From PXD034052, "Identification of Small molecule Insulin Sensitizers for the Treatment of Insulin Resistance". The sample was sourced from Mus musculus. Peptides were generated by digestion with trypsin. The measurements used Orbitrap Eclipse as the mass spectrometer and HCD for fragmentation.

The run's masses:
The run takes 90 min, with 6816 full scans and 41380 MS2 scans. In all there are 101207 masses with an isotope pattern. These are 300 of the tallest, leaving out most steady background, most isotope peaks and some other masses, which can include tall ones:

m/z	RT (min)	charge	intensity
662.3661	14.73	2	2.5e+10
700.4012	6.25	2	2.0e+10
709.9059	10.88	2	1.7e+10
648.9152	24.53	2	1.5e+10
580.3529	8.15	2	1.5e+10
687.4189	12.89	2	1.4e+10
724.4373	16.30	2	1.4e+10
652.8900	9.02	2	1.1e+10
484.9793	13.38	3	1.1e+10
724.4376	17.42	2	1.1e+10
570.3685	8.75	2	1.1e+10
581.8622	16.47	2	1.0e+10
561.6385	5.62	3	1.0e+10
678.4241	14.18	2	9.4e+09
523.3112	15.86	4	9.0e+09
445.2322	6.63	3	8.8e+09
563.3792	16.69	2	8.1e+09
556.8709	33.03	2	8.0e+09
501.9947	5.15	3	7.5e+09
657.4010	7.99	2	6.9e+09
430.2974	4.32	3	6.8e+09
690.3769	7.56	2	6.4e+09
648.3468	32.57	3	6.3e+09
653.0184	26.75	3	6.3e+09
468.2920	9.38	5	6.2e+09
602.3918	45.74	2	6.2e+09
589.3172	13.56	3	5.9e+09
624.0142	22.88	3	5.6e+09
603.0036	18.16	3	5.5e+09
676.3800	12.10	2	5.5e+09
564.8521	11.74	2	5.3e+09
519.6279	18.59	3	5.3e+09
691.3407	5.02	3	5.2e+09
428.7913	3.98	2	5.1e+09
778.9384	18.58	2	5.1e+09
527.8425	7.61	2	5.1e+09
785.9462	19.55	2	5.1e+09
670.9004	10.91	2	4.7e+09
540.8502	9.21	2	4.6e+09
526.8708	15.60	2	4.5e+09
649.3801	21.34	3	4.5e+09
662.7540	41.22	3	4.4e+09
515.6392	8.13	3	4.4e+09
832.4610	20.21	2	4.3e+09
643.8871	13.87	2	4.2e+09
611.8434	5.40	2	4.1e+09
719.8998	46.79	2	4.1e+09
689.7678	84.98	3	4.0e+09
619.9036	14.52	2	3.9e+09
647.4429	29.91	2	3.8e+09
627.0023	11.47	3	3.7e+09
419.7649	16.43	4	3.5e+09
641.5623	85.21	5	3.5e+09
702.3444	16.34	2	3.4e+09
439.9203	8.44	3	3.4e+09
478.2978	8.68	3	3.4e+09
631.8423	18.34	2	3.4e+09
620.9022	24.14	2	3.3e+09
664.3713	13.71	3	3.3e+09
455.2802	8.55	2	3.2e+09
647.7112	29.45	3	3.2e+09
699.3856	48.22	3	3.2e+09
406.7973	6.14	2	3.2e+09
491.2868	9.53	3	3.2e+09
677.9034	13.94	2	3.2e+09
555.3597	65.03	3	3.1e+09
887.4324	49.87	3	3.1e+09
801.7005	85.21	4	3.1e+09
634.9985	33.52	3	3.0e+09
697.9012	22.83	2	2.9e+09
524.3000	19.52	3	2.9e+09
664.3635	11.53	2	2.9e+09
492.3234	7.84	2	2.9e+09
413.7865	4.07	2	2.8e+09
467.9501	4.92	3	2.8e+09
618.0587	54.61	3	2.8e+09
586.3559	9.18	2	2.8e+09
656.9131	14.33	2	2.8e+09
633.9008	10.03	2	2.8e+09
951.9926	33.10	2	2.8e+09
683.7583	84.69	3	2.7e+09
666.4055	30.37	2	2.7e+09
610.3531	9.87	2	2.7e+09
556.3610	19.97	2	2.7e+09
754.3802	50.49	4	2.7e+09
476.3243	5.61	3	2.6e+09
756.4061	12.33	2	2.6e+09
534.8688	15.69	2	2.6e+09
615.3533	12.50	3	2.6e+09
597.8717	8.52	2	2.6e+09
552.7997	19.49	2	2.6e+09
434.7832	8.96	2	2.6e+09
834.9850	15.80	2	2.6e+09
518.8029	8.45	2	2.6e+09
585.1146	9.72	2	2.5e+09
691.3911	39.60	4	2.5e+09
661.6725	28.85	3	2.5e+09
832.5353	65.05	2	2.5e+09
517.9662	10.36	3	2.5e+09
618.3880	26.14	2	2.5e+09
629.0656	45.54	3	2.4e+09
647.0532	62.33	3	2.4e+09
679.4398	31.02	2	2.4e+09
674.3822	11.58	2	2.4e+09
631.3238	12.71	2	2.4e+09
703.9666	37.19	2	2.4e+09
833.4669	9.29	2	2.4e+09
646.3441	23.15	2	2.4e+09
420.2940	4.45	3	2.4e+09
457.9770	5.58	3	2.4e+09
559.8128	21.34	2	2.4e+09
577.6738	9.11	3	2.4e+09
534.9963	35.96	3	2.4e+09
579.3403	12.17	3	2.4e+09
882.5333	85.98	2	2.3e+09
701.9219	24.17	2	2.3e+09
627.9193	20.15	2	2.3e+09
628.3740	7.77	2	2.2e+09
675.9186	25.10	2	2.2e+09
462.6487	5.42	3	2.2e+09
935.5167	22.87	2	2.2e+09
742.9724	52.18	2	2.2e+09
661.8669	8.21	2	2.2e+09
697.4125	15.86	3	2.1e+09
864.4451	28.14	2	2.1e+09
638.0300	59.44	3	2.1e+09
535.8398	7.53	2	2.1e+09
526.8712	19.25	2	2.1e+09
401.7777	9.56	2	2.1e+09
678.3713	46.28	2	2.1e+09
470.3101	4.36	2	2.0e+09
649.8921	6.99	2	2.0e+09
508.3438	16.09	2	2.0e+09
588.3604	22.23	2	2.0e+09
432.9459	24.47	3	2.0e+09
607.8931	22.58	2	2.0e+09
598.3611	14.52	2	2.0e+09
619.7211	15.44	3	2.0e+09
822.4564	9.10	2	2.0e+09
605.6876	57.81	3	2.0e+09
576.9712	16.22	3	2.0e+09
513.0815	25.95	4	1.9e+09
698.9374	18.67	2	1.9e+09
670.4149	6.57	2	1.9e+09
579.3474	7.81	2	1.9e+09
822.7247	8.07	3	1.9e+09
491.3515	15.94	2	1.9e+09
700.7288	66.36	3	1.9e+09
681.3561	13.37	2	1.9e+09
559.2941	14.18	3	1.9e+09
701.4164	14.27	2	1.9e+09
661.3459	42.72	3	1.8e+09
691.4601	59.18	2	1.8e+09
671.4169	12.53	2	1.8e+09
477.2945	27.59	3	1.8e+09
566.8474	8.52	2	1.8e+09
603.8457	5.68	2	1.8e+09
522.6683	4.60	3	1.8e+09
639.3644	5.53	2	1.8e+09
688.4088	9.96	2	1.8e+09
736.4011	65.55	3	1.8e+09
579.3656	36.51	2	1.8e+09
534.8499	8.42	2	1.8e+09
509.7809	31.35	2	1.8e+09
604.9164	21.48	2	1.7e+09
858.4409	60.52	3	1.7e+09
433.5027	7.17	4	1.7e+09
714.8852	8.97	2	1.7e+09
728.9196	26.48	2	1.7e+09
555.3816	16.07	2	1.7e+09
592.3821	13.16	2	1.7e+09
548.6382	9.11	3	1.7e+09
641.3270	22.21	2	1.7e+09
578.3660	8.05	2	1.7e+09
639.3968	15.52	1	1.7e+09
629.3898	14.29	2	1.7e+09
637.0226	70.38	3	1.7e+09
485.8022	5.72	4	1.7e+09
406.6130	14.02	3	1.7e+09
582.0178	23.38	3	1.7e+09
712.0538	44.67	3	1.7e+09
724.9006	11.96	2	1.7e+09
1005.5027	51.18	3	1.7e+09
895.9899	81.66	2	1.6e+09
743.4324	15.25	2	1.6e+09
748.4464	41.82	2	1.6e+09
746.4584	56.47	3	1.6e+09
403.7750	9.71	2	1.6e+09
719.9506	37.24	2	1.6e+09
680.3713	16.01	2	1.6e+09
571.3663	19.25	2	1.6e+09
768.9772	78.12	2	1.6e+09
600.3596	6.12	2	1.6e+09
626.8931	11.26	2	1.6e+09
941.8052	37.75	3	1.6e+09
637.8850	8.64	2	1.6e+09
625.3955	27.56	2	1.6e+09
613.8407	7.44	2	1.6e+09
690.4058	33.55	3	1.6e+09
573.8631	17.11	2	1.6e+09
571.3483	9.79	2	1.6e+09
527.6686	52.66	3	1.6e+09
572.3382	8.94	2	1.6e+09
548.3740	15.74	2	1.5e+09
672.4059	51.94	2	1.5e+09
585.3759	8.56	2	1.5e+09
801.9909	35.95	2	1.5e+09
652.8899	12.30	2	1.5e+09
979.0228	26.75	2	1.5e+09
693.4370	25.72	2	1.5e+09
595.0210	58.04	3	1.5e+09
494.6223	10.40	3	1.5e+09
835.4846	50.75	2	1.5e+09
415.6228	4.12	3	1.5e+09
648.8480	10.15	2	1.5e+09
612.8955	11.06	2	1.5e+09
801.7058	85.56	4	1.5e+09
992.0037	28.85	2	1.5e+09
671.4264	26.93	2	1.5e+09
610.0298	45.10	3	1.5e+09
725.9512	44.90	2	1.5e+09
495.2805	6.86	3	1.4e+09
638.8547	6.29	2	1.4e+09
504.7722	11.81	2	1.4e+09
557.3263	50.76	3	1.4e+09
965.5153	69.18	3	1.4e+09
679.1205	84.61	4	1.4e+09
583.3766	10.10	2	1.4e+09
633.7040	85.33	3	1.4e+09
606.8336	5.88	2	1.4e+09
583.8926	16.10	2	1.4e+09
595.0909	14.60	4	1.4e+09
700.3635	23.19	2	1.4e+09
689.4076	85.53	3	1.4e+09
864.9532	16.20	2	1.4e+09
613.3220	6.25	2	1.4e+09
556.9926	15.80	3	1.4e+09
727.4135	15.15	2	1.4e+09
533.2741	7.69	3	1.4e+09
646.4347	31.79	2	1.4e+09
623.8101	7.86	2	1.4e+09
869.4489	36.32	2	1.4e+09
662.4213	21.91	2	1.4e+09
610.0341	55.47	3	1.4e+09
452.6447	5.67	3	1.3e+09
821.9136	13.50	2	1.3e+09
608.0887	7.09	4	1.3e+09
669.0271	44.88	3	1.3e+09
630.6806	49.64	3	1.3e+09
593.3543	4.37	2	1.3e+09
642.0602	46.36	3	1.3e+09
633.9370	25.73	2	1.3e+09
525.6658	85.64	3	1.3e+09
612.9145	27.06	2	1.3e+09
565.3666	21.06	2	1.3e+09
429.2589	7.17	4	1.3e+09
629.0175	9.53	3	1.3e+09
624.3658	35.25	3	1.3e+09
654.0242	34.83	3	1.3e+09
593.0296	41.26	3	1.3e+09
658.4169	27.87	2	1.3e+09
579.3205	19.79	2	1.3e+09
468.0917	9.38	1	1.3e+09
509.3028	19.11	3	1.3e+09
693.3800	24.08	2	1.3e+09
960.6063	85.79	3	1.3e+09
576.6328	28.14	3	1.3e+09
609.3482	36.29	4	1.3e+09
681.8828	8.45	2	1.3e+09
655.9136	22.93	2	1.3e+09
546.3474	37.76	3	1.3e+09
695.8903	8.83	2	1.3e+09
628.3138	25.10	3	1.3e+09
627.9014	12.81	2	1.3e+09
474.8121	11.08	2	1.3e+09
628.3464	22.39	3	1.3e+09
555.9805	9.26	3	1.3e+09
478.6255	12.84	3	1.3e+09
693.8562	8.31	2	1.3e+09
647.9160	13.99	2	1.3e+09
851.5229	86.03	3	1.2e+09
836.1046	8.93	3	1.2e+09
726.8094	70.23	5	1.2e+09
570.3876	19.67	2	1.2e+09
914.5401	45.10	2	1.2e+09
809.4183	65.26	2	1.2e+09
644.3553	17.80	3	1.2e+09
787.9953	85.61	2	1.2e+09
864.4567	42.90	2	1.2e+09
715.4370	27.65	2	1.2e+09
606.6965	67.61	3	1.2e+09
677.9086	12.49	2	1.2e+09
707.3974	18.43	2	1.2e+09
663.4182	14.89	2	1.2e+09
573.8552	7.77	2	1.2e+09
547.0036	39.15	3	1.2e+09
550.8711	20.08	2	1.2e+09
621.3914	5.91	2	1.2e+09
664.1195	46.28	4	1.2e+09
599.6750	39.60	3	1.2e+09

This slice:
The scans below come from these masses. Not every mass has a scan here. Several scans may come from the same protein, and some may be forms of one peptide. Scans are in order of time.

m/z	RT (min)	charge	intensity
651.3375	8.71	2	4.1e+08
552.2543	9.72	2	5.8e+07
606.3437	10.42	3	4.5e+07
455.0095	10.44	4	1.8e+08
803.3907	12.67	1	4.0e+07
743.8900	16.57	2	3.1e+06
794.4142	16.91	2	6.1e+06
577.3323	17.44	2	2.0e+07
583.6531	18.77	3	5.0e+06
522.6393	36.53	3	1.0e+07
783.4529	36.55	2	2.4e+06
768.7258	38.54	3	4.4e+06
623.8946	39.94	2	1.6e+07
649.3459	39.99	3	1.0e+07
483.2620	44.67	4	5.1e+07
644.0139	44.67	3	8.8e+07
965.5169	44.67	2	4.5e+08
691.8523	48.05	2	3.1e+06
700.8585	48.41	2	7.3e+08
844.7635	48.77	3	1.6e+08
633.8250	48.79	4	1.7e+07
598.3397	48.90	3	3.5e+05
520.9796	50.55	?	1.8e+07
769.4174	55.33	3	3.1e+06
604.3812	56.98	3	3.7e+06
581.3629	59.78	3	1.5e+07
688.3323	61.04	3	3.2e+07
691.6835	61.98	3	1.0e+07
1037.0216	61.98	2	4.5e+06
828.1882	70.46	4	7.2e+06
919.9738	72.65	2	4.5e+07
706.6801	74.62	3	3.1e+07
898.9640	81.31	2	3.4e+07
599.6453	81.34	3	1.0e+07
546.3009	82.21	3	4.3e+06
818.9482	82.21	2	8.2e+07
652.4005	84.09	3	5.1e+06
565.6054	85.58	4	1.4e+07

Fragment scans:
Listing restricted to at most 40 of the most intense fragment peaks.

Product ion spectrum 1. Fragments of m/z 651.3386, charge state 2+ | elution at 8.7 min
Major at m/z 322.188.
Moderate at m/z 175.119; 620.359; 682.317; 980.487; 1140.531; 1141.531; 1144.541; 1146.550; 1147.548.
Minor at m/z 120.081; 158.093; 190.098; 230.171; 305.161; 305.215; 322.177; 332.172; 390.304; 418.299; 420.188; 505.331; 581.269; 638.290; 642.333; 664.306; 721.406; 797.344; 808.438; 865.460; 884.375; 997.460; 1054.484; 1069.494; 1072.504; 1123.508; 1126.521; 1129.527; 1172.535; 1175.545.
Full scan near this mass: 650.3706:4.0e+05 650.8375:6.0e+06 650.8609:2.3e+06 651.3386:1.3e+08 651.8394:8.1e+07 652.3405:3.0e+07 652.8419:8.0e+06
Identified fragments: y1 175.119, y2 322.188, y5 581.269, y6 682.317, y7 797.344, y8 884.375, b1 418.299, b2 505.331, b3 620.359, b4 721.406, b5 808.438, b6 865.460, b7 980.487, y1-NH3 158.093, y2-NH3 305.161, y3-NH3 420.188, y6-H2O 664.306, a1 390.304, parent-H2O^2 642.333, Imm-F 120.081, tag ion 305.215
Possible identities:
1. [TMTpro]-ISDTSGDFR (99%)
Source protein: Annexin A2 (Anxa2, P07356)

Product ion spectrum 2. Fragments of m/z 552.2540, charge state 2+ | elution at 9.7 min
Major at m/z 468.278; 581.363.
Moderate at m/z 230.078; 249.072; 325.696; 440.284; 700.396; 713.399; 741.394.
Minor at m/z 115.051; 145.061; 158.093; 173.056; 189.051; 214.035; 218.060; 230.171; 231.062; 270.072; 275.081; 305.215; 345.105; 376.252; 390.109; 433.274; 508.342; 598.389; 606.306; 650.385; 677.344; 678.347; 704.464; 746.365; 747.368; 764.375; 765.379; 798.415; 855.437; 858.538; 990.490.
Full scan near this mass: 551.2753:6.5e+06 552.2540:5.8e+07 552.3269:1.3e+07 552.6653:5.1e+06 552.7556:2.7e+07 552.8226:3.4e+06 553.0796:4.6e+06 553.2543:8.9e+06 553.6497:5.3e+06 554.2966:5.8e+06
Identified fragments: y2 249.072, b1 468.278, b2 581.363, b3 741.394, b4 798.415, b5 855.437, y2-H2O 231.062, y4-H2O 345.105, a1 440.284, a3 713.399, internal GG 115.051, internal GD-CO 145.061, internal GD 173.056, internal C[Carbamidomethyl]G 218.060, internal GGD 230.078, internal C[Carbamidomethyl]GG 275.081, internal C[Carbamidomethyl]GGD 390.109, tag ion 305.215
Possible identities:
1. [TMTpro]-YLC[Carbamidomethyl]GGDD (95%)
Source protein: Annexin A2 (Anxa2, P07356)

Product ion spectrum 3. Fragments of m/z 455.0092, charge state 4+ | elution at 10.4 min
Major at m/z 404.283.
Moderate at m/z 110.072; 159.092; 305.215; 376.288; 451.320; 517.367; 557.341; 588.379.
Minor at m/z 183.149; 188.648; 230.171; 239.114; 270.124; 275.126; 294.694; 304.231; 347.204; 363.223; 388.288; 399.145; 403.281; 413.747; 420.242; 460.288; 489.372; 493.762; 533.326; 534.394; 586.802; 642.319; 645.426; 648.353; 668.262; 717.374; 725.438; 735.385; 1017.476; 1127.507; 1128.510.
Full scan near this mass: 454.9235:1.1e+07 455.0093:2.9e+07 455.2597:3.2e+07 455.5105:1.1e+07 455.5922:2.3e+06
Identified fragments: y1 451.320, y2 588.379, y2^2 294.694, y3 725.438, y3^2 363.223, y4^2 413.747, y5^2 493.762, y6^2 586.802, b1 404.283, b2 517.367, b3 645.426, y7-NH3^2 642.319, a1 376.288, a2 489.372, internal TH 239.114, internal HH 275.126, internal C[Carbamidomethyl]TH 399.145, Imm-H 110.072, Imm-W 159.092, tag ion 305.215
Possible identities:
1. [TMTpro]-VIQWC[Carbamidomethyl]THHK[TMTpro] (99%)
Source protein: S-phase kinase-associated protein 1 (Skp1, Q9WTX5)

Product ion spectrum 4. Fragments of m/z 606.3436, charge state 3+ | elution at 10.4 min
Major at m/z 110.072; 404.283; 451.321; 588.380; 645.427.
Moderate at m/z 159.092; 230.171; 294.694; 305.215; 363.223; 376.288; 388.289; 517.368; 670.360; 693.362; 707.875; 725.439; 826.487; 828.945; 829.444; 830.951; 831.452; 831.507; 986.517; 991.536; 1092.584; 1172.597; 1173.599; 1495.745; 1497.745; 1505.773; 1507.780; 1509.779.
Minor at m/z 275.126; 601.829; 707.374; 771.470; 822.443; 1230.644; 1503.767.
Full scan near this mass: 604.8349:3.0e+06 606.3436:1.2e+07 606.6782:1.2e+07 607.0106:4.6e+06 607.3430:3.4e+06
Same neutral mass as scan 3, in a different charge state and at about the same time. Recurring here: scan 3's b1, b2, b3, y1, y2, y2^2, y3 and y3^2.
Identified fragments: y1 451.321, y2 588.380, y2^2 294.694, y3 725.439, y3^2 363.223, y4 826.487, y5 986.517, y6 1172.597, y8^2 707.374, b1 404.283, b2 517.368, b3 645.427, b4 831.507, b5 991.536, b6 1092.584, a1 376.288, internal HH 275.126, Imm-H 110.072, Imm-W 159.092, tag ion 305.215, y6+i 1173.599
Possible identities:
1. [TMTpro]-VIQWC[Carbamidomethyl]THHK[TMTpro] (99%)
Source protein: S-phase kinase-associated protein 1 (Skp1, Q9WTX5)

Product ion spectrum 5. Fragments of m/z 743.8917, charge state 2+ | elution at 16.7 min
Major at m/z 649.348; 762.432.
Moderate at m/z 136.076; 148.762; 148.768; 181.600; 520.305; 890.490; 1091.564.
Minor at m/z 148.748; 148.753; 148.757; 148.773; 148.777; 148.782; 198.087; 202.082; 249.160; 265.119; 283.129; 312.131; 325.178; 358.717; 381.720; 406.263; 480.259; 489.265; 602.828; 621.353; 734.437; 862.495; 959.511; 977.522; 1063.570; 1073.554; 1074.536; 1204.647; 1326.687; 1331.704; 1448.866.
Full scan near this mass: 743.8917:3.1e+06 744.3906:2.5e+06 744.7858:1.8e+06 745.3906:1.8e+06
Identified fragments: y2 283.129, b1 406.263, b2 520.305, b3 649.348, b4 762.432, b5 890.490, b6 977.522, b7 1091.564, b8 1204.647, y2-H2O 265.119, b6-H2O 959.511, b7-H2O 1073.554, b7-NH3 1074.536, a3 621.353, a4 734.437, a5 862.495, a7 1063.570, internal SN 202.082, Imm-Y 136.076
Possible identities:
1. [TMTpro]-TNEIQSNIYT (99%)
Source protein: Proteasome assembly chaperone 1 (Psmg1, Q9JK23)

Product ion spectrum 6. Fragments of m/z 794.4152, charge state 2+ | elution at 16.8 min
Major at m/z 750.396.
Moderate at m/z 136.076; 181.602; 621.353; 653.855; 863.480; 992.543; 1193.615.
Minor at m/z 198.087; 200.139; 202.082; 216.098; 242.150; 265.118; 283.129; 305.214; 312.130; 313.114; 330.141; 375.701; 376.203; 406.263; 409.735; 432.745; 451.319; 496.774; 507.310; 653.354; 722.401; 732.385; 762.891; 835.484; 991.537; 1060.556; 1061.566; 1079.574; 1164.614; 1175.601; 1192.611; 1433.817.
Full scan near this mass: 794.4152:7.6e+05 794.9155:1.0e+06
Against scan 5, this peptide measures about 101.05 Da heavier. Shared peaks include scan 5's b1 and y2. Moved by the same mass: that scan's b2 to 621.353 (b3 here), b3 to 750.396 (b4 here), b4 to 863.480 (b5 here), b5 to 991.537 (b6 here), b7 to 1192.611 (b8 here).
Identified fragments: y2 283.129, b1 406.263, b2 507.310, b3 621.353, b4 750.396, b5 863.480, b6 991.537, b8 1192.611, y2-H2O 265.118, b4-H2O 732.385, b7-H2O 1060.556, a4 722.401, a5 835.484, a8 1164.614, internal TN-H2O 198.087, internal SN 202.082, internal TN 216.098, internal IQ 242.150, internal QSN-H2O 312.130, internal QSN 330.141, Imm-Y 136.076, tag ion 305.214
Possible identities:
1. [TMTpro]-TTNEIQSNIYT (99%)
Source protein: Proteasome assembly chaperone 1 (Psmg1, Q9JK23)

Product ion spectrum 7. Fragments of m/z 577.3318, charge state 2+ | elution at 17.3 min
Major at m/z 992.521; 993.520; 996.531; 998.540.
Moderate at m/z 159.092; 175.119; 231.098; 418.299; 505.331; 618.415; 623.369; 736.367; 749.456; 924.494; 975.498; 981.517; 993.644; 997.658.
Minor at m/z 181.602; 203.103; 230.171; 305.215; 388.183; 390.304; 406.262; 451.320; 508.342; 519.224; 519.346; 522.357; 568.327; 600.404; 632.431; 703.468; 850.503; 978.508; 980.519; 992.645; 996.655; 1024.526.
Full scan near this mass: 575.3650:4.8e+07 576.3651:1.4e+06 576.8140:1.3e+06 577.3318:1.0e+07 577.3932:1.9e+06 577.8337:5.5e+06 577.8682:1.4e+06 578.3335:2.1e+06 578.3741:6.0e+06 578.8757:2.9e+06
Identified fragments: y1 175.119, y6 736.367, b1 418.299, b2 505.331, b3 618.415, b4 749.456, b5 850.503, y3-NH3 388.183, y4-NH3 519.224, b3-H2O 600.404, a1 390.304, parent-H2O^2 568.327, tag ion 305.215
Possible identities:
1. [TMTpro]-ISIMTER (98%)
Source protein: Annexin A2 (Anxa2, P07356)

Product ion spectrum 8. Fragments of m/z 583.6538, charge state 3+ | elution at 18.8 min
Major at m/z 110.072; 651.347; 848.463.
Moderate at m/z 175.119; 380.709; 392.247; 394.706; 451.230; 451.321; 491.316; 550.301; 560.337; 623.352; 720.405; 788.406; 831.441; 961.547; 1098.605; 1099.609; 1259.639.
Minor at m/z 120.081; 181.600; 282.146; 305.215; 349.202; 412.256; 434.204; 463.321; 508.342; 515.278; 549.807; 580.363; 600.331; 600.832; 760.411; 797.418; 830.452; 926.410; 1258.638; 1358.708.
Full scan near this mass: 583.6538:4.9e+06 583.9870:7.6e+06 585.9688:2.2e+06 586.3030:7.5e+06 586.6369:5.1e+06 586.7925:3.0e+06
Identified fragments: y1 175.119, y3 451.230, y4 550.301, y5 720.405, y6 848.463, y7 961.547, y8 1098.605, y8^2 549.807, y9 1258.638, b1 392.247, b2 491.316, b3 651.347, b4 788.406, b4^2 394.706, b6^2 515.278, b7^2 600.331, y3-NH3 434.204, y6-H2O 830.452, y6-NH3 831.441, a2 463.321, a3 623.352, a4 760.411, internal LQK[Acetyl] 412.256, Imm-H 110.072, Imm-F 120.081, tag ion 305.215, b7^2+i 600.832
Possible identities:
1. [TMTpro]-SVC[Carbamidomethyl]HLQK[Acetyl]VFER (90%)
Source protein: Annexin A2 (Anxa2, P07356)

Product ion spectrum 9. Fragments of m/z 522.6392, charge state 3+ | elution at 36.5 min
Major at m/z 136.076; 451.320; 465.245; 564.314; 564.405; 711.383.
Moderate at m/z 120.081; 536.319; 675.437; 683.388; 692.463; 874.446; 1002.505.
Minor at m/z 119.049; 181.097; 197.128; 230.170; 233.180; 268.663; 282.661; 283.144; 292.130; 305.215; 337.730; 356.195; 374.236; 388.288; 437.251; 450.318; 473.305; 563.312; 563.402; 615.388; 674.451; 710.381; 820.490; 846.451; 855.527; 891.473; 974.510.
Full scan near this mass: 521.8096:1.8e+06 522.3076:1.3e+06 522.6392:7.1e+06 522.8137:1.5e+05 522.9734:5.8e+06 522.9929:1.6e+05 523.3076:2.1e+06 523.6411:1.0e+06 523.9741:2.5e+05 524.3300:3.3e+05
Identified fragments: y1 451.320, y2 564.405, y3 692.463, y4 855.527, b1 465.245, b2 564.314, b3 711.383, b4 874.446, b5 1002.505, y3-H2O 674.451, y3-NH3 675.437, a1 437.251, a2 536.319, a3 683.388, a4 846.451, a5 974.510, internal YQ 292.130, Imm-F 120.081, Imm-Y 136.076, tag ion 305.215
Possible identities:
1. [TMTpro]-C[Carbamidomethyl]VFYQLK[TMTpro] (99%)
Source protein: Proteasome assembly chaperone 1 (Psmg1, Q9JK23)

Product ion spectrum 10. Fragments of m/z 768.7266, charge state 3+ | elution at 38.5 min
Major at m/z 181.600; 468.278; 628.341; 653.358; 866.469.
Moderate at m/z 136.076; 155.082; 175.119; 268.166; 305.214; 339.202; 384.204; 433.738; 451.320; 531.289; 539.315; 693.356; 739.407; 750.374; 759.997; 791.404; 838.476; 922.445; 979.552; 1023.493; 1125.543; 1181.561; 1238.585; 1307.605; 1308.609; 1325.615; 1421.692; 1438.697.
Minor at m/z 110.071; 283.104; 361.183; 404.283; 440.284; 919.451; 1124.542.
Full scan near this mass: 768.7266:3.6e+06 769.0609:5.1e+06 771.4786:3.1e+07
Identified fragments: y1 175.119, y3 361.183, y5 531.289, y6 628.341, y7 791.404, y8 922.445, y9 1023.493, y10 1124.542, y11 1181.561, y12 1238.585, y13 1325.615, y14 1438.697, b1 468.278, b2 539.315, b3 653.358, b5 866.469, b6 979.552, y13-H2O 1307.605, b4-NH3 750.374, a1 440.284, a5 838.476, internal PG 155.082, internal PGI 268.166, internal PGIA 339.202, Imm-Y 136.076, tag ion 305.214, y10+i 1125.543, y13-H2O+i 1308.609
Possible identities:
1. [TMTpro]-YANNVLSGGTTMYPGIADR (99%)
Source protein: Actin, alpha cardiac muscle 1 (Actc1, P68033) (or a close relative)

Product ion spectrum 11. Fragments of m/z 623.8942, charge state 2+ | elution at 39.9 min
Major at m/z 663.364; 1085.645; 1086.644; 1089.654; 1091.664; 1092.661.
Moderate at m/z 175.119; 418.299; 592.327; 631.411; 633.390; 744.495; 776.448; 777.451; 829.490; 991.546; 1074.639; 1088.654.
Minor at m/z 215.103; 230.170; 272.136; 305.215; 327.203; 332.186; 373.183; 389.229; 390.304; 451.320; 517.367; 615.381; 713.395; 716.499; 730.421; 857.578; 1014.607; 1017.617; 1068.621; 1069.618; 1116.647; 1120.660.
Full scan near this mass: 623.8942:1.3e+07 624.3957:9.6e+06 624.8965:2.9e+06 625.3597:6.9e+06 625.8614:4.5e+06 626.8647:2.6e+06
Identified fragments: y1 175.119, y6 730.421, y7 829.490, b1 418.299, b2 517.367, b3 631.411, b4 744.495, b5 857.578, y2-NH3 272.136, y3-NH3 373.183, y6-NH3 713.395, a1 390.304, a4 716.499, parent-NH3^2 615.381, tag ion 305.215
Possible identities:
1. [TMTpro]-IVNILTNR (99%)
Source protein: Annexin A2 (Anxa2, P07356)

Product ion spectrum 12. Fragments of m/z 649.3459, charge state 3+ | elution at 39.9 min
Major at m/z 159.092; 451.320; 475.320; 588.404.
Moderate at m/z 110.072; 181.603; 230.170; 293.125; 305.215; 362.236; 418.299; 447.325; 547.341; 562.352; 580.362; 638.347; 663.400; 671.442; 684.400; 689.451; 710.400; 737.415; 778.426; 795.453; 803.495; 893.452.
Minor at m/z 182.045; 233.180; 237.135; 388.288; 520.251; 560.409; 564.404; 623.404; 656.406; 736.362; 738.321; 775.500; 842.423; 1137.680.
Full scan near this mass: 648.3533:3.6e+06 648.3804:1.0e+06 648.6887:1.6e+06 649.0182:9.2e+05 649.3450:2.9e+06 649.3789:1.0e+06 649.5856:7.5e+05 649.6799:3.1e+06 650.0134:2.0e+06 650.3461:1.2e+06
Identified fragments: y1 451.320, y2 580.362, y4 842.423, y9^2 736.362, b1 362.236, b2 475.320, b3 588.404, b4 689.451, b5 803.495, y2-H2O 562.352, y3-CH4SO 663.400, y4-CH4SO 778.426, y5-CH4SO 893.452, b4-H2O 671.442, a2 447.325, a3 560.409, a5 775.500, Imm-W 159.092, tag ion 305.215
Possible identities:
1. [TMTpro]-GIITNWDDM[Oxidation]EK[TMTpro] (99%)
Source protein: Actin, alpha cardiac muscle 1 (Actc1, P68033) (or a close relative)

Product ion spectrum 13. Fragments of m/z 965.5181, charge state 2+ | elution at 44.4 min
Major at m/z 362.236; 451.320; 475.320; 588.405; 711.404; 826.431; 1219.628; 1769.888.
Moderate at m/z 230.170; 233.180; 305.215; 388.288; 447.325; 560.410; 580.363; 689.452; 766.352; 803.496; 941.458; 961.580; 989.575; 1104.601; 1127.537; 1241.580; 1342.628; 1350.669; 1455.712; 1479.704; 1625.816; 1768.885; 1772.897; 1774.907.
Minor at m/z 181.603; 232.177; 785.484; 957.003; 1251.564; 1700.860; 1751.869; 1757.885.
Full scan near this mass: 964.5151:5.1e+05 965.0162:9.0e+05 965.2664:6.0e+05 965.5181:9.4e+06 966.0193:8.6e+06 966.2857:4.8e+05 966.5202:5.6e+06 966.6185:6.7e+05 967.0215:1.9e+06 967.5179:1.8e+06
Relative to scan 12, the neutral mass is about 15.99 Da lighter. Recurring here: that scan's b1, b2, b3, b4, b5, y1 and y2. Moved by the same mass: scan 12's y4 to 826.431.
Identified fragments: y1 451.320, y2 580.363, y3 711.404, y4 826.431, y5 941.458, y6 1127.537, y7 1241.580, y8 1342.628, y9 1455.712, b1 362.236, b2 475.320, b3 588.405, b4 689.452, b5 803.496, b6 989.575, b7 1104.601, b8 1219.628, b9 1350.669, b10 1479.704, b5-H2O 785.484, a2 447.325, a3 560.410, a6 961.580, parent-NH3^2 957.003, tag ion 305.215
Possible identities:
1. [TMTpro]-GIITNWDDMEK[TMTpro] (99%)
Source protein: Actin, alpha cardiac muscle 1 (Actc1, P68033) (or a close relative)

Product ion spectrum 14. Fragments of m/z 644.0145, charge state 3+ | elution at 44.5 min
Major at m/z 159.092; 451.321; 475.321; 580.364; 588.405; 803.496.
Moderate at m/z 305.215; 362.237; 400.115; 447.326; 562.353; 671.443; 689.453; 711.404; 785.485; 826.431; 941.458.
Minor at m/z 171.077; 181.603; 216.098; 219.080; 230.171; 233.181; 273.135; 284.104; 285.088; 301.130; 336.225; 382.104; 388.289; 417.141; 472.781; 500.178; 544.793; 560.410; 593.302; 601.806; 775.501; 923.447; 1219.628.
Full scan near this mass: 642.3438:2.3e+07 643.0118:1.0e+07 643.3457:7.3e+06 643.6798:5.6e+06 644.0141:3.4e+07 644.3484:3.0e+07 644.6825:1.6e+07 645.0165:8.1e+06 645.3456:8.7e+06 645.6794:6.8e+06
The same neutral mass as scan 13, at another charge and at about the same time. Recurring here: that scan's b4, b5, b8, y1, y2, y3, y4 and y5.
Identified fragments: y1 451.321, y2 580.364, y3 711.404, y4 826.431, y5 941.458, b1 362.237, b2 475.321, b3 588.405, b4 689.453, b5 803.496, b8 1219.628, y2-H2O 562.353, y5-H2O 923.447, b4-H2O 671.443, b5-H2O 785.485, a2 447.326, a3 560.410, a5 775.501, internal TN 216.098, internal NW-CO 273.135, internal NW 301.130, internal WDD 417.141, Imm-W 159.092, tag ion 305.215
Possible identities:
1. [TMTpro]-GIITNWDDMEK[TMTpro] (99%)
Source protein: Actin, alpha cardiac muscle 1 (Actc1, P68033) (or a close relative)

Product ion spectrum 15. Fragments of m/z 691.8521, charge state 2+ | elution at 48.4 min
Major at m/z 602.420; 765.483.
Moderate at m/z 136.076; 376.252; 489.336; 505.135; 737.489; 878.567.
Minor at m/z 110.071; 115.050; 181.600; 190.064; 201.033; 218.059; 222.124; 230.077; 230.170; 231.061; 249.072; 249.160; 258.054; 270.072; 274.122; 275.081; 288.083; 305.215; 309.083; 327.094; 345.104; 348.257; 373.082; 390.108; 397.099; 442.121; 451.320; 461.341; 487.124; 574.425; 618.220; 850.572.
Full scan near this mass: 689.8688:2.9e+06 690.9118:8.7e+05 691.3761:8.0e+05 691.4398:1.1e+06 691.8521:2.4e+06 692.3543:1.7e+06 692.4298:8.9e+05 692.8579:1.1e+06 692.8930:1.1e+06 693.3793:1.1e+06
Identified fragments: y2 231.061, y3 288.083, y4 345.104, y5 505.135, y6 618.220, b1 376.252, b2 489.336, b3 602.420, b4 765.483, b5 878.567, y3-H2O 270.072, y4-H2O 327.094, y5-H2O 487.124, a1 348.257, a2 461.341, a3 574.425, a4 737.489, a5 850.572, internal GG 115.050, internal C[Carbamidomethyl]G-CO 190.064, internal C[Carbamidomethyl]G 218.059, internal LC[Carbamidomethyl] 274.122, internal C[Carbamidomethyl]GG 275.081, Imm-Y 136.076, tag ion 305.215
Possible identities:
1. [TMTpro]-ALLYLC[Carbamidomethyl]GGD[Dehydrated]D (40%)
2. [TMTpro]-ALLYLC[Carbamidomethyl]GGDD[Dehydrated] (40%)
3. other (20%)
Source protein: Annexin A2 (Anxa2, P07356)

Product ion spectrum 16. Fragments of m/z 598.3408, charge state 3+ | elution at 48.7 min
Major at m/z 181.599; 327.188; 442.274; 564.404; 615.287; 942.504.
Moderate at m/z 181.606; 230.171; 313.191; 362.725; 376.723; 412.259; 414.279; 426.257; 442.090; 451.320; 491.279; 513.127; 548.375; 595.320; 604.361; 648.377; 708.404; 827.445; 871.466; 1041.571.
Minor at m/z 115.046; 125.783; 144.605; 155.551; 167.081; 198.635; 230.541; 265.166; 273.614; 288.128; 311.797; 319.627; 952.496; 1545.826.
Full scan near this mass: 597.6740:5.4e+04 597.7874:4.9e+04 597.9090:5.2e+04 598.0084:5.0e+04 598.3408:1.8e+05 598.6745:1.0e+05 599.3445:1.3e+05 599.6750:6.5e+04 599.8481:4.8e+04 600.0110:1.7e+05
Identified fragments: y2^2 144.605, y5 595.320, y6 708.404, y7 871.466, y8 942.504, y9 1041.571, b1 442.274, b3^2 327.188, b4^2 376.723, b5^2 426.257, a1 414.279
Possible identities:
1. [TMTpro]-HPNVVAYIGSYLR (99%)
Source protein: Mitogen-activated protein kinase kinase kinase kinase 2 (Map4k2, Q61161)

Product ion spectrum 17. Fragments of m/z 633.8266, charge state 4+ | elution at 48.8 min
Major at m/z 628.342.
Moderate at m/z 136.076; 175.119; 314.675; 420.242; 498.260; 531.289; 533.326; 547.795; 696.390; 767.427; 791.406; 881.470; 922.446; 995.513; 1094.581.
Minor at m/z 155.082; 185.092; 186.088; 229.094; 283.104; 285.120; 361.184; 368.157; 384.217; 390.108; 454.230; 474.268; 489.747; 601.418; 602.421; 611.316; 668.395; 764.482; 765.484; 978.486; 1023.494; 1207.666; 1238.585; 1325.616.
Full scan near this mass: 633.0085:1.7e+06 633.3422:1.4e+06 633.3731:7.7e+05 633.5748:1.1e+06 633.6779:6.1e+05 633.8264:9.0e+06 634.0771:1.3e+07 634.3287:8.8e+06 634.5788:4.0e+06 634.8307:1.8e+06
Against scan 10, the neutral mass is about 228.12 Da heavier. Recurring here: scan 10's y3, y5, y6, y7, y8, y9, y12 and y13. Shifted by that mass: scan 10's b1 to 696.390 (b3 here), b2 to 767.427 (b4 here), b3 to 881.470 (b5 here), b5 to 1094.581 (b7 here), b6 to 1207.666 (b8 here).
Identified fragments: y1 175.119, y3 361.184, y4 474.268, y5 531.289, y6 628.342, y6^2 314.675, y7 791.406, y8 922.446, y9 1023.494, y12 1238.585, y13 1325.616, b1 420.242, b2 533.326, b3 696.390, b4 767.427, b5 881.470, b6 995.513, b7 1094.581, b8 1207.666, y6-NH3 611.316, b6-NH3 978.486, a3 668.395, internal PG 155.082, internal AN 186.088, internal NN 229.094, internal PGIAD 454.230, Imm-Y 136.076
Possible identities:
1. [TMTpro]-DLYANNVLSGGTTMYPGIADR (99%)
Source protein: Actin, alpha cardiac muscle 1 (Actc1, P68033) (or a close relative)

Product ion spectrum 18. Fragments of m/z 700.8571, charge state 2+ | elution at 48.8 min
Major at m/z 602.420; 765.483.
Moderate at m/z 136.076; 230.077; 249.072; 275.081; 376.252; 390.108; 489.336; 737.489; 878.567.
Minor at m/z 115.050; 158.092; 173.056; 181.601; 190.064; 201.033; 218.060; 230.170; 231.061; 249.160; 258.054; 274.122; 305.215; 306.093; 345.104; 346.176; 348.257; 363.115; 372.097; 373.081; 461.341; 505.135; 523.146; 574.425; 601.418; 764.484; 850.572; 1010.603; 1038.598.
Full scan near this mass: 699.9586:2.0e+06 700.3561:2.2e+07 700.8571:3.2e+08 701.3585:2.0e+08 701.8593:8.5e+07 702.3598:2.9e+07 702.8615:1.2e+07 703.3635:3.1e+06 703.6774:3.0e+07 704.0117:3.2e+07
Compared with scan 2, the neutral mass is about 297.21 Da heavier. The peaks in common include scan 2's y2. Moved by the same mass: that scan's b1 to 765.483 (b4 here), b2 to 878.567 (b5 here), b3 to 1038.598 (b6 here).
Identified fragments: y2 249.072, y3 306.093, y4 363.115, y5 523.146, b1 376.252, b2 489.336, b3 602.420, b4 765.483, b5 878.567, b6 1038.598, y2-H2O 231.061, y4-H2O 345.104, y5-H2O 505.135, a1 348.257, a2 461.341, a3 574.425, a4 737.489, a5 850.572, a6 1010.603, internal GG 115.050, internal GD 173.056, internal C[Carbamidomethyl]G-CO 190.064, internal C[Carbamidomethyl]G 218.060, internal GGD 230.077, internal LC[Carbamidomethyl] 274.122, internal C[Carbamidomethyl]GG 275.081, internal C[Carbamidomethyl]GGD 390.108, Imm-Y 136.076, tag ion 305.215
Possible identities:
1. [TMTpro]-ALLYLC[Carbamidomethyl]GGDD (99%)
Source protein: Annexin A2 (Anxa2, P07356)

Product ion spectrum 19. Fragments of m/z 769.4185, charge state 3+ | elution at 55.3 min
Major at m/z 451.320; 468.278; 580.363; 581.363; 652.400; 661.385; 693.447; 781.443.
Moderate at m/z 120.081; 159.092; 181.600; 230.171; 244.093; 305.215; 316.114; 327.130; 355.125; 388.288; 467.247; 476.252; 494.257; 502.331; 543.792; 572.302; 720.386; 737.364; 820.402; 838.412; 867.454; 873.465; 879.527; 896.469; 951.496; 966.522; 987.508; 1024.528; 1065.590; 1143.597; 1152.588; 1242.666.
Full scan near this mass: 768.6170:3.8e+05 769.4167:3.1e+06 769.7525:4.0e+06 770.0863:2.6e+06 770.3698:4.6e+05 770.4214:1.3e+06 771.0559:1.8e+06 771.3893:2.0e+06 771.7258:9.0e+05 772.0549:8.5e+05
Identified fragments: y1 451.320, y2 580.363, y3 693.447, y4 879.527, b1 468.278, b2 581.363, b3 652.400, b4 781.443, b5 896.469, b6 1024.528, b7 1152.588, internal DQ 244.093, internal AED 316.114, Imm-F 120.081, Imm-W 159.092, tag ion 305.215
Possible identities:
1. [TMTpro]-YIAEDQQFQWLEK[TMTpro] (99%)
Source protein: Proteasome assembly chaperone 1 (Psmg1, Q9JK23)

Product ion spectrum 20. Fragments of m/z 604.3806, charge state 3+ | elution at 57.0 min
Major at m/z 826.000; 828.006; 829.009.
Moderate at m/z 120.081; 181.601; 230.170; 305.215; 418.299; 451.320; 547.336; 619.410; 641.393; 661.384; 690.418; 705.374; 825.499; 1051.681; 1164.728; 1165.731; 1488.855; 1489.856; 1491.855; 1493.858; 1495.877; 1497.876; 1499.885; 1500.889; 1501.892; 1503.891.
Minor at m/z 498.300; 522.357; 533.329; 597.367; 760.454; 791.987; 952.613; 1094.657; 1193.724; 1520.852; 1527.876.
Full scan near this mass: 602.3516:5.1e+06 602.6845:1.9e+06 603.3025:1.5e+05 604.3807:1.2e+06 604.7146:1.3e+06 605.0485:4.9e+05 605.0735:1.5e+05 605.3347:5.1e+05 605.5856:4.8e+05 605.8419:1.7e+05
Identified fragments: no assignments
Possible identities: unassigned

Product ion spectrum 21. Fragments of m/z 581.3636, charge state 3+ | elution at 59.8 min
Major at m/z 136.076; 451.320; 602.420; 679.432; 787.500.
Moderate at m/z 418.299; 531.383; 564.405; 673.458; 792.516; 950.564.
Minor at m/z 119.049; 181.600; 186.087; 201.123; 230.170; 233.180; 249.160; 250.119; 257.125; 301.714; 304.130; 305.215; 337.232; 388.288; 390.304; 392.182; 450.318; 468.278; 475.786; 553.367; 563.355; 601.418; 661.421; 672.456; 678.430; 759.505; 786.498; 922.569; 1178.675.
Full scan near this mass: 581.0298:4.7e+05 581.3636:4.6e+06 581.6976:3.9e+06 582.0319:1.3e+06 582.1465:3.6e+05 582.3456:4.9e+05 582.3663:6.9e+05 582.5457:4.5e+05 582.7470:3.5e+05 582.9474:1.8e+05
Identified fragments: y1 451.320, y2 564.405, y3 679.432, y4 792.516, b1 418.299, b2 531.383, b3 602.420, b4 673.458, b5 787.500, b6 950.564, b8 1178.675, y3-H2O 661.421, a1 390.304, a5 759.505, a6 922.569, internal AN 186.087, internal AAN 257.125, internal YLD 392.182, Imm-Y 136.076, tag ion 305.215
Possible identities:
1. [TMTpro]-ILAANYLDIK[TMTpro] (99%)
Source protein: S-phase kinase-associated protein 1 (Skp1, Q9WTX5)

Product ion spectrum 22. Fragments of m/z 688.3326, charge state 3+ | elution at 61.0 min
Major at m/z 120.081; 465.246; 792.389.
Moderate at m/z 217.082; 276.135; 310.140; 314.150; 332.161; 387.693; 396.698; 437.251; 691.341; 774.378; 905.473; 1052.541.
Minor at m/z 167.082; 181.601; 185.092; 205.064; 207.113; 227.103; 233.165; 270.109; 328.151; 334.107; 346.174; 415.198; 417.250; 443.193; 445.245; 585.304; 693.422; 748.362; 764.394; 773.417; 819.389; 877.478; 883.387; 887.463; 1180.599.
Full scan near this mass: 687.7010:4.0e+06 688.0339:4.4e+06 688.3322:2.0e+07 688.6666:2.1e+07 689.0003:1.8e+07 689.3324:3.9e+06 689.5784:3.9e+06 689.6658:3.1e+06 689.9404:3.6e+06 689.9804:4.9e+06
Identified fragments: y8 883.387, b1 465.246, b3 691.341, b4 792.389, b5 905.473, b6 1052.541, b7 1180.599, y2-H2O 217.082, y8-CH4SO 819.389, b4-H2O 774.378, b5-H2O 887.463, a1 437.251, a4 764.394, a5 877.478, internal PS-H2O 167.082, internal PS 185.092, internal GM[Oxidation] 205.064, internal PE 227.103, internal FQ 276.135, internal PET-H2O 310.140, internal PSF-H2O 314.150, internal PET 328.151, internal PSF 332.161, internal GM[Oxidation]E 334.107, internal PSFI 445.245, Imm-F 120.081
Possible identities:
1. [TMTpro]-C[Carbamidomethyl]PETLFQPSFIGM[Oxidation]ES (85%)
2. [TMTpro]-C[Carbamidomethyl]PETLFQP[Oxidation]SFIGMES (5%)
Source protein: Actin, alpha cardiac muscle 1 (Actc1, P68033) (or a close relative)

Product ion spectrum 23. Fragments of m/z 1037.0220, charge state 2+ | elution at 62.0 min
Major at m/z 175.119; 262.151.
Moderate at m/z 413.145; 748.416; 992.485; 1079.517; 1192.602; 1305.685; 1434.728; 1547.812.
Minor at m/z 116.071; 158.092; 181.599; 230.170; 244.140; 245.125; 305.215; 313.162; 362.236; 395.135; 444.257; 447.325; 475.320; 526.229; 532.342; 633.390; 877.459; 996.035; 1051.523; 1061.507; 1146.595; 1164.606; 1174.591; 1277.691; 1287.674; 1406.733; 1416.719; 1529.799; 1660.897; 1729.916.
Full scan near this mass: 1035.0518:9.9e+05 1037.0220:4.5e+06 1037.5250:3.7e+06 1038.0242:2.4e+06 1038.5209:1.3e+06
Identified fragments: y1 175.119, y2 262.151, y3 413.145, y4 526.229, b1 362.236, b2 475.320, b3 532.342, b4 633.390, b5 748.416, b6 877.459, b7 992.485, b8 1079.517, b9 1192.602, b10 1305.685, b11 1434.728, b12 1547.812, b13 1660.897, y1-NH3 158.092, y2-H2O 244.140, y2-NH3 245.125, y3-H2O 395.135, b8-H2O 1061.507, b9-H2O 1174.591, b10-H2O 1287.674, b11-H2O 1416.719, b12-H2O 1529.799, a2 447.325, a8 1051.523, a9 1164.606, a10 1277.691, a11 1406.733, tag ion 305.215
Possible identities:
1. [TMTpro]-GLGTDEDSLIEIIC[Trioxidation]SR (90%)
Source protein: Annexin A2 (Anxa2, P07356)

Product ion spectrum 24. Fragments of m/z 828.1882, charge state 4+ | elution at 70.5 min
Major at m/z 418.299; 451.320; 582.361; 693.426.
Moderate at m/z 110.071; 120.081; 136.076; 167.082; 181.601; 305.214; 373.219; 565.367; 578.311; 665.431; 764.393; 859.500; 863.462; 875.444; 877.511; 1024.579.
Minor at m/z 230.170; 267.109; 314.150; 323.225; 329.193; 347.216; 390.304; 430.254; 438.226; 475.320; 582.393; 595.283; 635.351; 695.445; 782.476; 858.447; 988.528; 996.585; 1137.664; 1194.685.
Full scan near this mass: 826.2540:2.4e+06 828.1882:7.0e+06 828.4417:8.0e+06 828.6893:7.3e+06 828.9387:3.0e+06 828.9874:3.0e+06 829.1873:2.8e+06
Identified fragments: y1 451.320, y2 582.361, y3 695.445, y4 782.476, y10^2 764.393, b1 418.299, b2 565.367, b3 693.426, b5 877.511, b6 1024.579, b7 1137.664, b8 1194.685, b5-H2O 859.500, a1 390.304, a3 665.431, a6 996.585, internal HE 267.109, Imm-H 110.071, Imm-F 120.081, Imm-Y 136.076, tag ion 305.214
Possible identities:
1. [TMTpro]-LFQPSFIGMESAGIHETTYNSIMK[TMTpro] (99%)
Source protein: Actin, alpha cardiac muscle 1 (Actc1, P68033) (or a close relative)

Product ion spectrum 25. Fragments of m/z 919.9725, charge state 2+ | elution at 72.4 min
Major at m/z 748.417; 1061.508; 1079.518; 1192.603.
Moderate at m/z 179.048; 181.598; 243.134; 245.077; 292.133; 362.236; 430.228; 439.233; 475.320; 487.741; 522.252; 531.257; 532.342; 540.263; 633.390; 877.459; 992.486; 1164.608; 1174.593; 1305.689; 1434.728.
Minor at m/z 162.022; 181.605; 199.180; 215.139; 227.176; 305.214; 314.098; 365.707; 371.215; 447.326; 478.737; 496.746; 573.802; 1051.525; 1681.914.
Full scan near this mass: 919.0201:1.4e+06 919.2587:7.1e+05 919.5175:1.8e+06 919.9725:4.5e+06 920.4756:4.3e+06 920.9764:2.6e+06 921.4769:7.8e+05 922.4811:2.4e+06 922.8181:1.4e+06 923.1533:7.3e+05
Compared with scan 23, the neutral mass is about 234.10 Da lighter. The peaks in common include that scan's b4, b5, b6, b7, b8, b9, b10 and b11. Shifted by that mass: that scan's y3 to 179.048 (y1 here), y4 to 292.133 (y2 here).
Identified fragments: y1 179.048, y2 292.133, b1 362.236, b2 475.320, b3 532.342, b4 633.390, b5 748.417, b6 877.459, b7 992.486, b8 1079.518, b9 1192.603, b10 1305.689, b11 1434.728, b8-H2O 1061.508, b9-H2O 1174.593, a2 447.326, a8 1051.525, a9 1164.608, internal LI-CO 199.180, internal IE-CO 215.139, internal LI 227.176, internal IE 243.134, internal DE 245.077, tag ion 305.214
Possible identities:
1. [TMTpro]-GLGTDEDSLIEIIC[Carbamidomethyl] (99%)
Source protein: Annexin A2 (Anxa2, P07356)

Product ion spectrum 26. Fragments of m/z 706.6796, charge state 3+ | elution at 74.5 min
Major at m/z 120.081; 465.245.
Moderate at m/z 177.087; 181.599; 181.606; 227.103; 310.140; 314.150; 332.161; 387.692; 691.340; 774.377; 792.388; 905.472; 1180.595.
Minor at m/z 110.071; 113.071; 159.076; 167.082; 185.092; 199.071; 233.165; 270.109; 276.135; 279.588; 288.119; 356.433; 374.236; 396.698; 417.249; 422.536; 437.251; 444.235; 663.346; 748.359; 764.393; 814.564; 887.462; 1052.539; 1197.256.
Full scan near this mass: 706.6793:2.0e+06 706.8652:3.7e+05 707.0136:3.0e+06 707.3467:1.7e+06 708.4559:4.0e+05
Relative to scan 22, this peptide measures about 55.04 Da heavier. The peaks in common include scan 22's b1, b3, b4, b5, b6 and b7.
Identified fragments: y2 177.087, b1 465.245, b3 691.340, b4 792.388, b5 905.472, b6 1052.539, b7 1180.595, y2-H2O 159.076, y3-H2O 288.119, b4-H2O 774.377, b5-H2O 887.462, a1 437.251, a3 663.346, a4 764.393, internal PS-H2O 167.082, internal PS 185.092, internal PE 227.103, internal FQ 276.135, internal PSF-H2O 314.150, internal PSF 332.161, Imm-F 120.081
Possible identities:
1. [TMTpro]-C[Carbamidomethyl]PETLFQPSFIGMESA (90%)
Source protein: Actin, alpha cardiac muscle 1 (Actc1, P68033) (or a close relative)

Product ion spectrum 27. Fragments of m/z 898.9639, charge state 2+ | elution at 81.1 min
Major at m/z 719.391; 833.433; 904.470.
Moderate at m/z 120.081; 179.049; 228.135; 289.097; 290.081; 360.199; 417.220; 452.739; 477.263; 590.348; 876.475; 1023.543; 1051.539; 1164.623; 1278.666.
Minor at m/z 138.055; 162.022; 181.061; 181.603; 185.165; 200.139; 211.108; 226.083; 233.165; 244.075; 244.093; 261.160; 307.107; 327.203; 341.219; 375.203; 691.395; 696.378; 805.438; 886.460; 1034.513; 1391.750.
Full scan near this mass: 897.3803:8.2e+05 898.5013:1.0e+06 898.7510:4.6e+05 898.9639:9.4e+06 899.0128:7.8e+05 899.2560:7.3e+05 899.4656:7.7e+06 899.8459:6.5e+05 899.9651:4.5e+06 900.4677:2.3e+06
Identified fragments: y1 179.049, y2 307.107, b2 477.263, b3 590.348, b4 719.391, b5 833.433, b6 904.470, b7 1051.539, b8 1164.623, b9 1278.666, b10 1391.750, y2-H2O 289.097, y2-NH3 290.081, b6-H2O 886.460, b7-NH3 1034.513, a4 691.395, a5 805.438, a6 876.475, a7 1023.543, internal LN-CO 200.139, internal EN-H2O 226.083, internal LN 228.135, internal FL-CO 233.165, internal EN 244.093, internal FL 261.160, internal NLV 327.203, internal LNL 341.219, internal FLN 375.203, Imm-F 120.081
Possible identities:
1. [TMTpro]-GDLENAFLNLVQC[Carbamidomethyl] (99%)
Source protein: Annexin A2 (Anxa2, P07356)

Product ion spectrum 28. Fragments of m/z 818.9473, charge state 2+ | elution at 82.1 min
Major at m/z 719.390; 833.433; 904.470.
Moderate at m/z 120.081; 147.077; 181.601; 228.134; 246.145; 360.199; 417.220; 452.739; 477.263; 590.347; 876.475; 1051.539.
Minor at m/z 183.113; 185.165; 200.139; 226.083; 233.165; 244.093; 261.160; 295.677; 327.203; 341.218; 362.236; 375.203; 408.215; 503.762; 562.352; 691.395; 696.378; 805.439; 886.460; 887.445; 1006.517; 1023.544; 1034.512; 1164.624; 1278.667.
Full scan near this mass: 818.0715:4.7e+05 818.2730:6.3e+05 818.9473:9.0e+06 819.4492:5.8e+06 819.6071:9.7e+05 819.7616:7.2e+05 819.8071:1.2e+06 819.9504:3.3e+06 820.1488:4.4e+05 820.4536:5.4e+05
Relative to scan 27, the neutral mass is about 160.03 Da lighter. Shared peaks include scan 27's b2, b3, b4, b5, b6, b7, b8 and b9. Shifted by that mass: that scan's y2 to 147.077 (y1 here).
Identified fragments: y1 147.077, y2 246.145, b1 362.236, b2 477.263, b3 590.347, b4 719.390, b5 833.433, b6 904.470, b7 1051.539, b8 1164.624, b9 1278.667, y2-H2O 228.134, y3-H2O 341.218, b6-H2O 886.460, b6-NH3 887.445, b7-NH3 1034.512, a3 562.352, a4 691.395, a5 805.439, a6 876.475, a7 1023.544, internal EN-H2O 226.083, internal FL-CO 233.165, internal EN 244.093, internal FL 261.160, internal NLV 327.203, internal FLN 375.203, Imm-F 120.081
Possible identities:
1. [TMTpro]-GDLENAFLNLVQ (99%)
Source protein: Annexin A2 (Anxa2, P07356)

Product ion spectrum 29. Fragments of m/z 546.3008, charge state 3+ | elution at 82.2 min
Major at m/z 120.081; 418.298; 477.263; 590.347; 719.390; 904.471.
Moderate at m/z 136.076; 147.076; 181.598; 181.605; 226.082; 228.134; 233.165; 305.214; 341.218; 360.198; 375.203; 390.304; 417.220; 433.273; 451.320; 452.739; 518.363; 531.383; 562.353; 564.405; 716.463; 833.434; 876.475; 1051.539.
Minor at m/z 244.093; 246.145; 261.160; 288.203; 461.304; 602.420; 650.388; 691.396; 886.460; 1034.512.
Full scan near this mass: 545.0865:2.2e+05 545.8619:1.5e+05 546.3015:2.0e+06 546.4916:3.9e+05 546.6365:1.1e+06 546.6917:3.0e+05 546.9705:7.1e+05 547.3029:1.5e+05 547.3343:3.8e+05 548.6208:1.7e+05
Same neutral mass as scan 28, in a different charge state and at about the same time. Recurring here: that scan's b2, b3, b4, b5, b6, b7, y1 and y2.
Identified fragments: y1 147.076, y2 246.145, b2 477.263, b3 590.347, b4 719.390, b5 833.434, b6 904.471, b7 1051.539, y2-H2O 228.134, y3-H2O 341.218, b6-H2O 886.460, b7-NH3 1034.512, a3 562.353, a4 691.396, a6 876.475, internal EN-H2O 226.082, internal FL-CO 233.165, internal EN 244.093, internal FL 261.160, internal FLN 375.203, Imm-F 120.081, tag ion 305.214
Possible identities:
1. [TMTpro]-GDLENAFLNLVQ (99%)
Source protein: Annexin A2 (Anxa2, P07356)

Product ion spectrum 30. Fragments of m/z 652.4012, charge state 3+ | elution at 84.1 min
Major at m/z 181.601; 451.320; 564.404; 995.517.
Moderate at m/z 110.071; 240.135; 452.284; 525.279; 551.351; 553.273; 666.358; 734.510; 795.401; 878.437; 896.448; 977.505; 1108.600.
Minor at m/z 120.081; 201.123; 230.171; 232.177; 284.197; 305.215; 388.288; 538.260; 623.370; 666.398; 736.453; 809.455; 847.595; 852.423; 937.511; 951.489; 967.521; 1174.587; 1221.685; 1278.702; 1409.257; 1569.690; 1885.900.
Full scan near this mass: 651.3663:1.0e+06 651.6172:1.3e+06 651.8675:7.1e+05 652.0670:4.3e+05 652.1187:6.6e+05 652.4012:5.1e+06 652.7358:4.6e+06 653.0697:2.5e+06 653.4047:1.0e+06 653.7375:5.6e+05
Identified fragments: y1 451.320, y2 564.404, y4 734.510, y5 847.595, b6 553.273, b7 666.358, b8 795.401, b9 896.448, b10 995.517, b11 1108.600, b12 1221.685, b13 1278.702, b9-H2O 878.437, b10-H2O 977.505, a6 525.279, a10 967.521, internal LS 201.123, internal ILG 284.197, Imm-H 110.071, tag ion 305.215
Possible identities:
1. SALSGHLETVILGLLK[TMTpro] (99%)
Source protein: Annexin A2 (Anxa2, P07356)

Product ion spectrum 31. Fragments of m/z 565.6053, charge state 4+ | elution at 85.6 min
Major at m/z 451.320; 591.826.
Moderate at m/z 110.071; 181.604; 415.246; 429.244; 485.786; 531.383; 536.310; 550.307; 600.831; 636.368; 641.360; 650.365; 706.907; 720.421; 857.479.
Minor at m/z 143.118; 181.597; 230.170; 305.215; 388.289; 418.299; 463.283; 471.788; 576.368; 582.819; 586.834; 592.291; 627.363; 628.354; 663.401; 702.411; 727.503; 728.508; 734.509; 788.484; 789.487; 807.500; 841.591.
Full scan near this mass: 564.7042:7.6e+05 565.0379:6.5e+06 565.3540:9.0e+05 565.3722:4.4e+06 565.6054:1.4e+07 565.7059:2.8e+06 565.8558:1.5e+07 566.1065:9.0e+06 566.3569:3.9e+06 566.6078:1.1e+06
Compared with scan 30, this peptide measures about 304.21 Da heavier. The peaks in common include that scan's y1 and y4. Moved by the same mass: scan 30's b6 to 857.479.
Identified fragments: y1 451.320, y4 734.509, b2 463.283, b3 576.368, b4 663.401, b5 720.421, b6 857.479, b6^2 429.244, b7^2 485.786, b8^2 550.307, b9^2 600.831, b10^2 650.365, b11^2 706.907, b5-H2O 702.411, b9-H2O^2 591.826, b10-H2O^2 641.360, Imm-H 110.071, tag ion 305.215
Possible identities:
1. [TMTpro]-SALSGHLETVILGLLK[TMTpro] (99%)
Source protein: Annexin A2 (Anxa2, P07356)

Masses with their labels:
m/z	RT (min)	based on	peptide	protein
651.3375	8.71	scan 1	[TMTpro]-ISDTSGDFR	Anxa2
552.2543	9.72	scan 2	[TMTpro]-YLC[Carbamidomethyl]GGDD	Anxa2
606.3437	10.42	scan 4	[TMTpro]-VIQWC[Carbamidomethyl]THHK[TMTpro]	Skp1
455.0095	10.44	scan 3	[TMTpro]-VIQWC[Carbamidomethyl]THHK[TMTpro]	Skp1
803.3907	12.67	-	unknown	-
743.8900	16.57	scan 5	[TMTpro]-TNEIQSNIYT	Psmg1
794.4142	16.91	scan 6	[TMTpro]-TTNEIQSNIYT	Psmg1
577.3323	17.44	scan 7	[TMTpro]-ISIMTER	Anxa2
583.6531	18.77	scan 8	[TMTpro]-SVC[Carbamidomethyl]HLQK[Acetyl]VFER	Anxa2
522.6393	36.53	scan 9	[TMTpro]-C[Carbamidomethyl]VFYQLK[TMTpro]	Psmg1
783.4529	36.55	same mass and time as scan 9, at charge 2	[TMTpro]-C[Carbamidomethyl]VFYQLK[TMTpro]	Psmg1
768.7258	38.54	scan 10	[TMTpro]-YANNVLSGGTTMYPGIADR	Actc1 (or a close relative)
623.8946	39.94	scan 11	[TMTpro]-IVNILTNR	Anxa2
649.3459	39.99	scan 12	[TMTpro]-GIITNWDDM[Oxidation]EK[TMTpro]	Actc1 (or a close relative)
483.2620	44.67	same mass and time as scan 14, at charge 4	[TMTpro]-GIITNWDDMEK[TMTpro]	Actc1 (or a close relative)
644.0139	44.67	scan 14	[TMTpro]-GIITNWDDMEK[TMTpro]	Actc1 (or a close relative)
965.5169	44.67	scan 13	[TMTpro]-GIITNWDDMEK[TMTpro]	Actc1 (or a close relative)
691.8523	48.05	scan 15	[TMTpro]-ALLYLC[Carbamidomethyl]GGD[Dehydrated]D (site uncertain)	Anxa2
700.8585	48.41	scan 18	[TMTpro]-ALLYLC[Carbamidomethyl]GGDD	Anxa2
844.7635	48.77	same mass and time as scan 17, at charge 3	[TMTpro]-DLYANNVLSGGTTMYPGIADR	Actc1 (or a close relative)
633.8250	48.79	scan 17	[TMTpro]-DLYANNVLSGGTTMYPGIADR	Actc1 (or a close relative)
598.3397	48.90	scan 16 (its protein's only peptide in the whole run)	[TMTpro]-HPNVVAYIGSYLR	Map4k2 (rests on one peptide)
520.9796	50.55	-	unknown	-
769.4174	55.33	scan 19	[TMTpro]-YIAEDQQFQWLEK[TMTpro]	Psmg1
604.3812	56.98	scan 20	unknown	-
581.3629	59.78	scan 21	[TMTpro]-ILAANYLDIK[TMTpro]	Skp1
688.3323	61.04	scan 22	[TMTpro]-C[Carbamidomethyl]PETLFQPSFIGM[Oxidation]ES (site uncertain)	Actc1 (or a close relative)
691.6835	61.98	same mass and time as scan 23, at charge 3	[TMTpro]-GLGTDEDSLIEIIC[Trioxidation]SR	Anxa2
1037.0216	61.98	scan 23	[TMTpro]-GLGTDEDSLIEIIC[Trioxidation]SR	Anxa2
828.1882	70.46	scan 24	[TMTpro]-LFQPSFIGMESAGIHETTYNSIMK[TMTpro]	Actc1 (or a close relative)
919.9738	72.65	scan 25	[TMTpro]-GLGTDEDSLIEIIC[Carbamidomethyl]	Anxa2
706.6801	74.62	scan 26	[TMTpro]-C[Carbamidomethyl]PETLFQPSFIGMESA	Actc1 (or a close relative)
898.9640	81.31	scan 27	[TMTpro]-GDLENAFLNLVQC[Carbamidomethyl]	Anxa2
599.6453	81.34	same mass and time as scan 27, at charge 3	[TMTpro]-GDLENAFLNLVQC[Carbamidomethyl]	Anxa2
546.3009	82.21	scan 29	[TMTpro]-GDLENAFLNLVQ	Anxa2
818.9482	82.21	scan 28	[TMTpro]-GDLENAFLNLVQ	Anxa2
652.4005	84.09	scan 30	SALSGHLETVILGLLK[TMTpro]	Anxa2
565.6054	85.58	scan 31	[TMTpro]-SALSGHLETVILGLLK[TMTpro]	Anxa2

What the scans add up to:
- Scans 1, 2, 7, 8, 11, 15, 18, 23, 25, 27, 28, 29, 30 and 31: 11 peptides of Annexin A2 (Anxa2, P07356). These scans cover residues 56-63, 89-104, 120-135, 160-168, 214-231, 250-262 and 330-339 of its 339 residues.
- Scans 3, 4 and 21: 2 peptides of S-phase kinase-associated protein 1 (Skp1, Q9WTX5). These scans cover residues 58-66 and 104-113 of its 163 residues.
- Scans 5, 6, 9 and 19: 4 peptides of Proteasome assembly chaperone 1 (Psmg1, Q9JK23). These scans cover residues 122-128, 141-153 and 279-289 of its 289 residues.
- Scans 10, 12, 13, 14, 17, 22, 24 and 26: 6 peptides of Actin, alpha cardiac muscle 1 (Actc1, P68033). These scans cover residues 76-86, 259-286 and 294-314 of its 377 residues. Each could also come from a close relative.